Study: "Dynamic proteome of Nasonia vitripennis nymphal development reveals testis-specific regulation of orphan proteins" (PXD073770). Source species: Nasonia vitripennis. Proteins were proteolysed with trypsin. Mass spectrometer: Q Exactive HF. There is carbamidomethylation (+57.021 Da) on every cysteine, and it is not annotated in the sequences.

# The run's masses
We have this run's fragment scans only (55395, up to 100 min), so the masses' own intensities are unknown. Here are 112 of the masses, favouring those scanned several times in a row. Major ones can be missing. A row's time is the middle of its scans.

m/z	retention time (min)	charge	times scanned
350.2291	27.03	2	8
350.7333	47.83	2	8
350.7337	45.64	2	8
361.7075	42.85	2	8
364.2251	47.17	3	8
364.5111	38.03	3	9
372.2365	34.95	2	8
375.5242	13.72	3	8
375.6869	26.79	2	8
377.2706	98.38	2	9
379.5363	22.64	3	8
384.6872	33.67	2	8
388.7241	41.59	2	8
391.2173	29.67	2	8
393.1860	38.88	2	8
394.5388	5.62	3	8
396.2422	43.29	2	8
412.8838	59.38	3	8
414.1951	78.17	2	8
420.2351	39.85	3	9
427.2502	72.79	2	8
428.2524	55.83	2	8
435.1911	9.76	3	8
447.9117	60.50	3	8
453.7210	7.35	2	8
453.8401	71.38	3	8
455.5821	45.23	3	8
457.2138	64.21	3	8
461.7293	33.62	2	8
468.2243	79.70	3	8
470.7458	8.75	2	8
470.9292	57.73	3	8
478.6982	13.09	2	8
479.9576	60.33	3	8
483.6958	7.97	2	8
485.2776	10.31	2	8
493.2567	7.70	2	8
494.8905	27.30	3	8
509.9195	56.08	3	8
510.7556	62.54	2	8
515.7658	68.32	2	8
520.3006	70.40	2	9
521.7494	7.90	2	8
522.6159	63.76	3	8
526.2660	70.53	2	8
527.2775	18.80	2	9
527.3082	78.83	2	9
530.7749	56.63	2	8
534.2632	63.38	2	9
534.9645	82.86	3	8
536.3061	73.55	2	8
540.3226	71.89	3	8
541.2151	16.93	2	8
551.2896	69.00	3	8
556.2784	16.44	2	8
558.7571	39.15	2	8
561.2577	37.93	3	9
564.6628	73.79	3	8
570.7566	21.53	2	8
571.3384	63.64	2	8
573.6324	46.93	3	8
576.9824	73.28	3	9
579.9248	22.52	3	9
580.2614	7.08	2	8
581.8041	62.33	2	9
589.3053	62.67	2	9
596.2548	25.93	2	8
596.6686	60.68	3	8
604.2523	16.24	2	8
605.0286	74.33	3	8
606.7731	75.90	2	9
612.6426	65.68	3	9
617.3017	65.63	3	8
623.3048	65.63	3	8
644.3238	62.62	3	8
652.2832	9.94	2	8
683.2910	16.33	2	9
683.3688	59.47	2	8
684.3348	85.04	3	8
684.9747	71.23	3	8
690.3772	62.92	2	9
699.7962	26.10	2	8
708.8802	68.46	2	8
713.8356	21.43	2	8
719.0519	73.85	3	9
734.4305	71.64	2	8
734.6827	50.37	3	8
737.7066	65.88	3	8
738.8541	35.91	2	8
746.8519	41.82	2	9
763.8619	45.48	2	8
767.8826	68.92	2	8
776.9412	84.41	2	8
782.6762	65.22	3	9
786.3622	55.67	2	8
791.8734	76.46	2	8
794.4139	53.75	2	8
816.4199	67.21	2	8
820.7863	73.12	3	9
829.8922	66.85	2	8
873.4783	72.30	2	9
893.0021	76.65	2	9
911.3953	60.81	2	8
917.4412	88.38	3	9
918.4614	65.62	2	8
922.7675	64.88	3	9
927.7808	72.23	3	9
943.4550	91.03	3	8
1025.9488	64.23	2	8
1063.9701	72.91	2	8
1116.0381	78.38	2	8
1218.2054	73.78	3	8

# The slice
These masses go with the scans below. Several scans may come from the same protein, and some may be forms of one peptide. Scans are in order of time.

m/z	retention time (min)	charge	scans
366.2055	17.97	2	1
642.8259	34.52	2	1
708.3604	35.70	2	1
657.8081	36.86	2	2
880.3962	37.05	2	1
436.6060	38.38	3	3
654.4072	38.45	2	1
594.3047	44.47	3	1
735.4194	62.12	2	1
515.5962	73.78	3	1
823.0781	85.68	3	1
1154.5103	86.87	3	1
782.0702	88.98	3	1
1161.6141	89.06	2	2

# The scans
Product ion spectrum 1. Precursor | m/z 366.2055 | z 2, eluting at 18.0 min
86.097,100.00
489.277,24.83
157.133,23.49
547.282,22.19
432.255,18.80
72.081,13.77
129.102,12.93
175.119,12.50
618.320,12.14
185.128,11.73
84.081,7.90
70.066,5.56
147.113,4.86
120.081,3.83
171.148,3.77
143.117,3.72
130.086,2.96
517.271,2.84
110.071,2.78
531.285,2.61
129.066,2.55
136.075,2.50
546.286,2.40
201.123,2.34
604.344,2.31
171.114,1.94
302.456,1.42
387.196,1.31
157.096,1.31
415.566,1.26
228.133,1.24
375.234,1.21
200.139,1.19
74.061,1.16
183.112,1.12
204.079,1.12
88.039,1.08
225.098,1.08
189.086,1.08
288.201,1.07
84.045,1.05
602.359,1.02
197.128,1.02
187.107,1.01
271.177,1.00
Peptide matches:
#1 LADGSIR 99%
Annotation: immonium L/I 86.097, immonium D 88.039, a2+ 157.133, y1+ 175.119, int SI-H2O 183.112, b2+ 185.128, int SI 201.123, y2-NH3+ 271.177, y2+ 288.201, y3+ 375.234, y4+ 432.255, y5+ 547.282, y6+ 618.320

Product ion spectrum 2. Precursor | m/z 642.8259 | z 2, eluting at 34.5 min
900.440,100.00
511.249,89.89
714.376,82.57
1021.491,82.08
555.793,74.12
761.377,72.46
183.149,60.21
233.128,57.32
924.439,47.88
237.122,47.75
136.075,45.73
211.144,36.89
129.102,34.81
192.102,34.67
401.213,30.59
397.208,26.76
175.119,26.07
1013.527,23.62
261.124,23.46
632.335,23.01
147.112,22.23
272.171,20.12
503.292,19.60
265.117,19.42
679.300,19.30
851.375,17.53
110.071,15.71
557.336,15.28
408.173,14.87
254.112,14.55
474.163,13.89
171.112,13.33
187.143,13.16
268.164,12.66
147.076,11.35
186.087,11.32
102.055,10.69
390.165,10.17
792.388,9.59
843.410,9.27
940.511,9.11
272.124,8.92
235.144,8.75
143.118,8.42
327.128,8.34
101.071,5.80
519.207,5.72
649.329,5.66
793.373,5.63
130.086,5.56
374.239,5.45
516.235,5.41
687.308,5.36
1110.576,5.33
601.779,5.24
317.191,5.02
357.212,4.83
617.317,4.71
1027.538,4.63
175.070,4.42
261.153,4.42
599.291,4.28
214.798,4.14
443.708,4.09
Peptide matches:
#1 SSPLGEPNENLK 99%
Annotation: immonium E 102.055, y1-H2O+ 129.102, y1-NH3+ 130.086, a2+ 147.076, y1+ 147.112, b2+ 175.070, b3-H2O+ 254.112, int PLG 268.164, b3+ 272.124, y3-NH3+ 357.212, y3+ 374.239, int PLGE 397.208, y10++ 555.793, y5+ 617.317, y6+ 714.376, y7+ 843.410, y8+ 900.440, y9+ 1013.527, y10+ 1110.576
Another precursor seems to contribute: YTPYEESVAAR/2 at m/z 643.30, with y1+ 175.119, b2+ 265.117, y3+ 317.191, y5+ 503.292, y6+ 632.335, y7+ 761.377, y8+ 924.439, y9+ 1021.491

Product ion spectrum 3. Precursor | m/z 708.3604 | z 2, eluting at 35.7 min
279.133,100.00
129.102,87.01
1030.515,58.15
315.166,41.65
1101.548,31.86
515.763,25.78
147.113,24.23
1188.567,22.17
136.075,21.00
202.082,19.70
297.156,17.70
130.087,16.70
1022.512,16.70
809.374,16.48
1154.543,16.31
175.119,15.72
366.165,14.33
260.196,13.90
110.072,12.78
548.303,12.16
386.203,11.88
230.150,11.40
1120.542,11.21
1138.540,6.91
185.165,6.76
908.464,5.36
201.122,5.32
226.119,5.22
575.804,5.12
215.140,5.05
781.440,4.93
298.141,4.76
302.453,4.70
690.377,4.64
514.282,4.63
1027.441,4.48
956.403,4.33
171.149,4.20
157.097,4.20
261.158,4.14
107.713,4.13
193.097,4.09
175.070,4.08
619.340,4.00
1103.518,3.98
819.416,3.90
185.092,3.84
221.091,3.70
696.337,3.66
Peptide matches:
#1 NSIAPNEAASLSGGK 99%
Annotation: y1-H2O+ 129.102, y1-NH3+ 130.087, y1+ 147.113, b2+ 202.082, y3+ 261.158, b3-H2O+ 297.156, b3-NH3+ 298.141, b3+ 315.166, b4+ 386.203, y11++ 515.763, y6+ 548.303, y7+ 619.340, y8+ 690.377, y9+ 819.416, y11+ 1030.515, y12+ 1101.548, b12-NH3+ 1138.540

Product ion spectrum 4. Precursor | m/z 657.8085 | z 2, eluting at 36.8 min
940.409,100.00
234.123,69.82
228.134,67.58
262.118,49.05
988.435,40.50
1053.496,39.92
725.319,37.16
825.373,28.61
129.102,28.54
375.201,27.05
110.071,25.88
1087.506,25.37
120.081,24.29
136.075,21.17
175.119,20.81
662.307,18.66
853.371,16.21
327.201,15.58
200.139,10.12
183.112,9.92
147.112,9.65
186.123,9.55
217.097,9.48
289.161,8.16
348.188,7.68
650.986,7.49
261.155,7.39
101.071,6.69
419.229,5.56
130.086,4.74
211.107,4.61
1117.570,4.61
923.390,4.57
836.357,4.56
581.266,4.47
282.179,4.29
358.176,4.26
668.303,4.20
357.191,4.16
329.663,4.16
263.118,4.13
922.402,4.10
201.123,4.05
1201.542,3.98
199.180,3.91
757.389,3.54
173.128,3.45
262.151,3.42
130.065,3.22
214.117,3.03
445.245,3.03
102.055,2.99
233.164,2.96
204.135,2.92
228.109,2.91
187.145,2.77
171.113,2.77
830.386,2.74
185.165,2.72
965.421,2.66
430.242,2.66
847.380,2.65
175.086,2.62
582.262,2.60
Peptide matches:
#1 NFISQGSYENR 99%
Annotation: immonium Q 101.071, immonium E 102.055, immonium F 120.081, immonium Y 136.075, int IS-CO 173.128, y1+ 175.119, int IS-H2O 183.112, int IS 201.123, a2+ 234.123, b2+ 262.118, y2+ 289.161, b3-H2O+ 357.191, b3-NH3+ 358.176, b3+ 375.201, y4+ 581.266, y5+ 668.303, y6+ 725.319, y7-NH3+ 836.357, y7+ 853.371, y8-H2O+ 922.402, y8-NH3+ 923.390, y8+ 940.409, y9+ 1053.496
Another precursor seems to contribute: INVYYNEASGGK/2 at m/z 657.82, with y1+ 147.112, y2+ 204.135, b2+ 228.134, y3+ 261.155, b3+ 327.201, y4+ 348.188, y7+ 662.307, y8+ 825.373, y9+ 988.435, y10+ 1087.506, y11+ 1201.542

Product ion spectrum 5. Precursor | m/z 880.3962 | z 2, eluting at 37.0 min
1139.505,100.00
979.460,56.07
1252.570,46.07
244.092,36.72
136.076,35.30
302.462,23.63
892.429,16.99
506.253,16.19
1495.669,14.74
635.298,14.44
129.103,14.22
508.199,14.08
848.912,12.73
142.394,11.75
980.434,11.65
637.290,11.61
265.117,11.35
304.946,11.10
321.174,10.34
Peptide matches:
#1 YTDGALCSSAVENASSK 99%
Annotation: y1-H2O+ 129.103, immonium Y 136.076, int EN 244.092, b2+ 265.117, y3+ 321.174, y5+ 506.253, b5+ 508.199, y6+ 635.298, y9+ 892.429, y10+ 979.460, y11+ 1139.505, y12+ 1252.570, y15+ 1495.669

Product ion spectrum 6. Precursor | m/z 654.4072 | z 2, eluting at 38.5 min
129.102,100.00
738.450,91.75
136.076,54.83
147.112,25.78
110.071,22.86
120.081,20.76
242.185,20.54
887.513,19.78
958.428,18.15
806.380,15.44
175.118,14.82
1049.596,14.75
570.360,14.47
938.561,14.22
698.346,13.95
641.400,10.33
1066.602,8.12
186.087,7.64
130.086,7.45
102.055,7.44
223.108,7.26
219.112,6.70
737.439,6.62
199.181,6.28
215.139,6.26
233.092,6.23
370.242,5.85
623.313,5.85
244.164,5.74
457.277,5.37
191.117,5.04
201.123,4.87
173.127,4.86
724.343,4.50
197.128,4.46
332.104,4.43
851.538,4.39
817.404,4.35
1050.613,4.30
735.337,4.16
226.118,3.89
Peptide matches:
#1 LKQSLPPGLQVK 99%
Annotation: y1-H2O+ 129.102, y1-NH3+ 130.086, y1+ 147.112, b2+ 242.185, b3+ 370.242, b4+ 457.277, b5+ 570.360, y6+ 641.400, y7+ 738.450, y8+ 851.538, y9+ 938.561, y10-NH3+ 1049.596

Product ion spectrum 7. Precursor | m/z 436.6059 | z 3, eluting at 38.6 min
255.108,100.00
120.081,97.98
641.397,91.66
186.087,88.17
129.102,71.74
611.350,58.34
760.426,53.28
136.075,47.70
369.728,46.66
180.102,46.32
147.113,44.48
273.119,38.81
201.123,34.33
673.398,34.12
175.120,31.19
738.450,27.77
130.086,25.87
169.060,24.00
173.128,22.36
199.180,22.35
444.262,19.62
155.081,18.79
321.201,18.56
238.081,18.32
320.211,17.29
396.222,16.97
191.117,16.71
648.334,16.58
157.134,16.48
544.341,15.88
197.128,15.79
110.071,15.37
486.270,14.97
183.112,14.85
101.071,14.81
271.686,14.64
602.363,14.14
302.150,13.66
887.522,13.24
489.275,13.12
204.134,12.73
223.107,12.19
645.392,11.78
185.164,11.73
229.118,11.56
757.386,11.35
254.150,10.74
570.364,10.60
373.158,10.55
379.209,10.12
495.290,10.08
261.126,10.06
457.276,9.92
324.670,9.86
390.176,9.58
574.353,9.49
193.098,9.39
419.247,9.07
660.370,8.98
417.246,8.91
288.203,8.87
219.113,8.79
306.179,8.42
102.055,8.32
Same neutral mass as scan 6, in a different charge state and at about the same time. The peaks in common include scan 6's b4+, b5+, y1+, y6+ and y7+.
Peptide matches:
#1 LKQSLPPGLQVK 90%
Annotation: immonium Q 101.071, y1-H2O+ 129.102, y1-NH3+ 130.086, y1+ 147.113, y6++ 321.201, y7++ 369.728, b4+ 457.276, y5+ 544.341, b5+ 570.364, y6+ 641.397, y7+ 738.450

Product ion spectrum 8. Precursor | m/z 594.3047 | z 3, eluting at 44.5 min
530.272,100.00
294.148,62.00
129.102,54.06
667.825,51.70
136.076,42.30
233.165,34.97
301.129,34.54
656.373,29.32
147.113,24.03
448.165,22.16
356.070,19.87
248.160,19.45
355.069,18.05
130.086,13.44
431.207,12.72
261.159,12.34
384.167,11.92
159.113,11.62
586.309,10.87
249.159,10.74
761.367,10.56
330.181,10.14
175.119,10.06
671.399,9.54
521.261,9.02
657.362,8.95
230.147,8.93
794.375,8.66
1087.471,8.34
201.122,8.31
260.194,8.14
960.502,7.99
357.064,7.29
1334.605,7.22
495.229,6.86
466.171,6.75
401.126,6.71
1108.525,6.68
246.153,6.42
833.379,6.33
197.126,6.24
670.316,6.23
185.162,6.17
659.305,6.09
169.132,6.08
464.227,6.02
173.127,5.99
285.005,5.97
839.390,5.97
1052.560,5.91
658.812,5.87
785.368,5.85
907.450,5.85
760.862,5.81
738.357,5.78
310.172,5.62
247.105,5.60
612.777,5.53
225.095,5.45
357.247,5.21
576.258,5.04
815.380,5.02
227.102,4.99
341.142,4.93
Peptide matches:
#1 FLSVPENSISKDTDTK 90%
Annotation: y1-H2O+ 129.102, y1-NH3+ 130.086, y1+ 147.113, y2-H2O+ 230.147, a2+ 233.165, y2+ 248.160, b2+ 261.159, b3-H2O+ 330.181, int PEN 341.142, y4+ 464.227, y12-H2O++ 658.812, y12-NH3++ 659.305, y12++ 667.825, y14++ 760.862, y14++ 13C 761.367, y7+ 794.375

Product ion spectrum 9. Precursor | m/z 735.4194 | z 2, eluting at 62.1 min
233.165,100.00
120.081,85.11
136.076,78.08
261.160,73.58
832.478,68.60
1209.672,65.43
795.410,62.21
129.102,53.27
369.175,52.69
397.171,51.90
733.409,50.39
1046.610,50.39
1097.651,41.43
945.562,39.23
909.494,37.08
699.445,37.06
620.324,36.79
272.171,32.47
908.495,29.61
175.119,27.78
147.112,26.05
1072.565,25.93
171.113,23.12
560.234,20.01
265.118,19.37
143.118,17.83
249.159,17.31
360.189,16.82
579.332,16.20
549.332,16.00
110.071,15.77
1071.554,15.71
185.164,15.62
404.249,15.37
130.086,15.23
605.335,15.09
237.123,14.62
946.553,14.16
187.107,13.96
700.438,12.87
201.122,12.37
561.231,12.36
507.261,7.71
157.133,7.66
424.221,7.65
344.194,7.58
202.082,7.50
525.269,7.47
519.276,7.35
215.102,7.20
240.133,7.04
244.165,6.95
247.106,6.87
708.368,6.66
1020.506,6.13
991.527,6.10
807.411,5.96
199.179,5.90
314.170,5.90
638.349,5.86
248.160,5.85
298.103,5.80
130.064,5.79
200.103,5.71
Peptide matches:
#1 FLYTLVITDKEK 99%
Annotation: immonium F 120.081, y1-H2O+ 129.102, y1-NH3+ 130.086, immonium Y 136.076, y1+ 147.112, a2+ 233.165, int YT-CO 237.123, int YT-H2O 247.106, b2+ 261.160, int YT 265.118, y3+ 404.249, b3+ 424.221, b4-H2O+ 507.261, y4+ 519.276, b4+ 525.269, y10++ 605.335, y5+ 620.324, b5+ 638.349, y6+ 733.409, y7+ 832.478, y8+ 945.562, y9+ 1046.610, y10+ 1209.672

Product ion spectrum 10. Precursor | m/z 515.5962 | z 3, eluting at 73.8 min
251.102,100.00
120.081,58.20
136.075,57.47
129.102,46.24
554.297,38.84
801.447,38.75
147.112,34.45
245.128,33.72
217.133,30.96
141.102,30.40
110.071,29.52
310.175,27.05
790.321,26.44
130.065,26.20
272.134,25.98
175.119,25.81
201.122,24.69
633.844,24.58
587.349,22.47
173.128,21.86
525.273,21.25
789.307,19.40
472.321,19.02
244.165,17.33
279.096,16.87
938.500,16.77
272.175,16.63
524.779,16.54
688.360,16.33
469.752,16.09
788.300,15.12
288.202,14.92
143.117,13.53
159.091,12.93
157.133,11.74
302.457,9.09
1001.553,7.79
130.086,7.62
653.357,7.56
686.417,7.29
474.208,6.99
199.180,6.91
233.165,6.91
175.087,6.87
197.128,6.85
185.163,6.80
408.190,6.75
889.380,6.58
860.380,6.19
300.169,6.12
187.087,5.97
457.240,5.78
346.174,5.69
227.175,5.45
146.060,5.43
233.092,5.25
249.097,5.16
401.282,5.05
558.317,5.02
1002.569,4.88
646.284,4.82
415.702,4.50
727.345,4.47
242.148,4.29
Peptide matches:
#1 DYSIQHDVDAILR 99%
Annotation: immonium H 110.071, immonium Y 136.075, y1+ 175.119, a2+ 251.102, b2+ 279.096, y2+ 288.202, y3+ 401.282, y8++ 469.752, y4+ 472.321, y9-H2O++ 524.779, y9-NH3++ 525.273, y5+ 587.349, y11++ 633.844, y6+ 686.417, y7+ 801.447, y8+ 938.500

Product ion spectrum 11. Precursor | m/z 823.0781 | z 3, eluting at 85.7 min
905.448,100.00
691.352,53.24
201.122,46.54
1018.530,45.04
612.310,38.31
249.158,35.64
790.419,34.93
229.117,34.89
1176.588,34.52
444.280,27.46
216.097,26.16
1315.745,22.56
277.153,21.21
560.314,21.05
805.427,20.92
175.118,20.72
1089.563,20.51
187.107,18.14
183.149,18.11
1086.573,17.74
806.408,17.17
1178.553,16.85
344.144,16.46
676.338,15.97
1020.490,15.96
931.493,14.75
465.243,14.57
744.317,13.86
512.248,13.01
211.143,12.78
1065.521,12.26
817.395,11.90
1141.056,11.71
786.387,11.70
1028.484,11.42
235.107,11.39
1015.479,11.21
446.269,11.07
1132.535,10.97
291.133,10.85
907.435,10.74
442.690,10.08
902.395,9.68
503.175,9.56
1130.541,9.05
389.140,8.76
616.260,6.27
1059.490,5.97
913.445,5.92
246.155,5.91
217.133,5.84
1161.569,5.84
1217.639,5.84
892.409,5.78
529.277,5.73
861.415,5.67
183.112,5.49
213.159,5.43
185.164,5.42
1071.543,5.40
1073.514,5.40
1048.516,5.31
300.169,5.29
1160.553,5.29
Peptide matches:
#1 IYPEEM(ox)IQTGLSAIDVMNSIAR 99%
Annotation: y1+ 175.118, int LS-H2O 183.112, int LS 201.122, int ID 229.117, y2+ 246.155, a2+ 249.158, b2+ 277.153, y4+ 446.269, int PEEM(ox) 503.175, y5+ 560.314, int PEEM(ox)I 616.260, y6+ 691.352, int PEEM(ox)IQ 744.317, y7+ 790.419, p-NH3+++ 817.395, b7+ 892.409, y8+ 905.448, y9+ 1018.530, y10+ 1089.563, y11+ 1176.588

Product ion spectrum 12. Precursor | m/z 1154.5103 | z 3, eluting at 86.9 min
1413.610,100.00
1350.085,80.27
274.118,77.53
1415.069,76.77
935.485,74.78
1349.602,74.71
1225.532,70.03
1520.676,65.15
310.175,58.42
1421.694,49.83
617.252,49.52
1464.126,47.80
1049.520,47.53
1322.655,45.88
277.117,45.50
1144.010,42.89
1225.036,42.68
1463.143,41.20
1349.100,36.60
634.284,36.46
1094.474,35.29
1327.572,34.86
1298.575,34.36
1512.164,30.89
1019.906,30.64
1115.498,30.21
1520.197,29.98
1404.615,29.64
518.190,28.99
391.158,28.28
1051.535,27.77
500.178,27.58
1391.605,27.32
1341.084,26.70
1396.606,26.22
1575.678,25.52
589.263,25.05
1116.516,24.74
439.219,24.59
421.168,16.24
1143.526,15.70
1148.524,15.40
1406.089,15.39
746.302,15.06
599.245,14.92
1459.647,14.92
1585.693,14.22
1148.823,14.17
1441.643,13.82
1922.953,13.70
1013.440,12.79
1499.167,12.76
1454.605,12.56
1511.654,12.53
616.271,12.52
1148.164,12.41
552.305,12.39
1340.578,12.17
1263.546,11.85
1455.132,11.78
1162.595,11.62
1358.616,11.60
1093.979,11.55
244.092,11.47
Peptide matches: unidentified

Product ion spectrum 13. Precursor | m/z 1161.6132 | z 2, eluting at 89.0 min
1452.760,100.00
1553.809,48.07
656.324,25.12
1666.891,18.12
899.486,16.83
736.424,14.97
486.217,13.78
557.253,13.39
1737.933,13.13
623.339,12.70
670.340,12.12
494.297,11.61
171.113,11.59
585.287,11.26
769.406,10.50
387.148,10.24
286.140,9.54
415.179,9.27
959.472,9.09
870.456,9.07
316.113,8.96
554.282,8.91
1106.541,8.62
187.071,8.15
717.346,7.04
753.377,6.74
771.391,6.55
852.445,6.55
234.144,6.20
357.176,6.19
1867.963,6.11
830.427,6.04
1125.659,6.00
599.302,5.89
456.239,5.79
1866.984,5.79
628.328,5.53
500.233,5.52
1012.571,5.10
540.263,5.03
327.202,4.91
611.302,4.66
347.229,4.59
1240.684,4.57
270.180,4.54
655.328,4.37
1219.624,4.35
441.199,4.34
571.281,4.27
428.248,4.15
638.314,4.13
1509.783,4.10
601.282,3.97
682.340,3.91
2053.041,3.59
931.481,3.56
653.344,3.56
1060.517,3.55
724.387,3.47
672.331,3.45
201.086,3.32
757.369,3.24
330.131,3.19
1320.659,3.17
Peptide matches:
#1 AVVGEEALTPDDLLYLEFLSK 99%
Annotation: b2+ 171.113, int GE 187.071, int EA 201.086, y2+ 234.144, b3+ 270.180, int VGE 286.140, int GEE 316.113, b4+ 327.202, int EEA 330.131, y3+ 347.229, int GEEA 387.148, int VGEE 415.179, int PDDL 441.199, y4+ 494.297, int PDDLL 554.282, b6+ 585.287, y5+ 623.339, a7+ 628.328, b7-H2O+ 638.314, b7+ 656.324, int PDDLLY 717.346, y6+ 736.424, b8+ 769.406, b9-H2O+ 852.445, b9+ 870.456, y7+ 899.486, y8+ 1012.571, y9+ 1125.659, y10+ 1240.684, y12+ 1452.760, y13+ 1553.809, y14+ 1666.891, y15+ 1737.933, y16+ 1866.984, y18+ 2053.041

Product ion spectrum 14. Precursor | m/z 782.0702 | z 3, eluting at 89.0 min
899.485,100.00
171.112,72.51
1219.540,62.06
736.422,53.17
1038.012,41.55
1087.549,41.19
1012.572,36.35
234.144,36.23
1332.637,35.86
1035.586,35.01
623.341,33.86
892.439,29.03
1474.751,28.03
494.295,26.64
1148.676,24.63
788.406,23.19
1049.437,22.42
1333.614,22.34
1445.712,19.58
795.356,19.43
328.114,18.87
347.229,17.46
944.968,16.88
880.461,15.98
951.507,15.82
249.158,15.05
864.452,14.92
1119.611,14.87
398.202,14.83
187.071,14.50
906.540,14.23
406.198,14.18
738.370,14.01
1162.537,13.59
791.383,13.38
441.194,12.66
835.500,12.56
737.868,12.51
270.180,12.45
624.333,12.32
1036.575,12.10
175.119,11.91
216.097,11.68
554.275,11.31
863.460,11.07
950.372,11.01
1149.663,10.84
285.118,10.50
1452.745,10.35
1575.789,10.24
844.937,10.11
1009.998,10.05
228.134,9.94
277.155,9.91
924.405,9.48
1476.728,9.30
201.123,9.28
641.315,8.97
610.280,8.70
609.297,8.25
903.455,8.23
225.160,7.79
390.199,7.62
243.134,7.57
Compared with scan 13, the neutral mass is about 21.98 Da heavier. The peaks in common include that scan's b3+, y2+, y3+, y4+, y5+, y6+, y7+ and y8+. Moved by the same mass: that scan's y12+ to 1474.751, y13+ to 1575.789.
Peptide matches:
#1 AVVGEEALTPDDLLYLEFLSK + a sodium ion in place of a proton (+21.982 Da) (site open) 90%
Annotation: b2+ 171.112, int GE 187.071, int LS 201.123, y2+ 234.144, int LE 243.134, int LY-CO 249.158, b3+ 270.180, int LY 277.155, y3+ 347.229, int LEF 390.199, int YLE 406.198, y4+ 494.295, y5+ 623.341, y6+ 736.422, y12++ 737.868, y12++ 13C 738.370, y13++ 788.406, y14++ 844.937, y15++ 880.461, y7+ 899.485, y16++ 944.968, y8+ 1012.572, y18++ 1038.012, y19++ 1087.549, b12+ 1219.540, b13+ 1332.637, b14+ 1445.712, y12+ 1474.751, y13+ 1575.789

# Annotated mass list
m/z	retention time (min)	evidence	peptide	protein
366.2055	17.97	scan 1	LADGSIR	Vacuolar proton pump subunit B (A0A7M7QG82)
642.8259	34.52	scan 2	SSPLGEPNENLK	MRH domain-containing protein (A0A7M7IQ44)
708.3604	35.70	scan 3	NSIAPNEAASLSGGK	MRH domain-containing protein (A0A7M7IQ44)
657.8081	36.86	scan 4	NFISQGSYENR	Vacuolar proton pump subunit B (A0A7M7QG82)
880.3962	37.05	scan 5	YTDGALCSSAVENASSK	MRH domain-containing protein (A0A7M7IQ44)
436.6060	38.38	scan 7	LKQSLPPGLQVK	Large ribosomal subunit protein eL38 (A0A7M7LV11)
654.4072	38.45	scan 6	LKQSLPPGLQVK	Large ribosomal subunit protein eL38 (A0A7M7LV11)
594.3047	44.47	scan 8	FLSVPENSISKDTDTK	MRH domain-containing protein (A0A7M7IQ44)
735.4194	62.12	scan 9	FLYTLVITDKEK	Large ribosomal subunit protein eL38 (A0A7M7LV11)
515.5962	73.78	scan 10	DYSIQHDVDAILR	MRH domain-containing protein (A0A7M7IQ44)
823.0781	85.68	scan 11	IYPEEM(ox)IQTGLSAIDVMNSIAR	Vacuolar proton pump subunit B (A0A7M7QG82)
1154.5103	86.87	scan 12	unlabelled	-
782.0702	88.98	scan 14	AVVGEEALTPDDLLYLEFLSK and a sodium ion in place of a proton (+21.982 Da), position not fixed by the fragments	Vacuolar proton pump subunit B (A0A7M7QG82)
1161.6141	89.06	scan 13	AVVGEEALTPDDLLYLEFLSK	Vacuolar proton pump subunit B (A0A7M7QG82)

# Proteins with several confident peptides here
- Scans 1, 4, 11, 13 and 14: 4 peptides of Vacuolar proton pump subunit B (A0A7M7QG82). These scans cover residues 60-66, 148-169, 422-442 and 446-456 of its 495 residues.
- Scans 2, 3, 5, 8 and 10: 5 peptides of MRH domain-containing protein (A0A7M7IQ44). These scans cover residues 59-71, 242-253, 264-280 and 745-775 of its 861 residues.
- Scans 6, 7 and 9: 2 peptides of Large ribosomal subunit protein eL38 (100118041, A0A7M7LV11). These scans cover residues 41-52 and 56-67 of its 75 residues.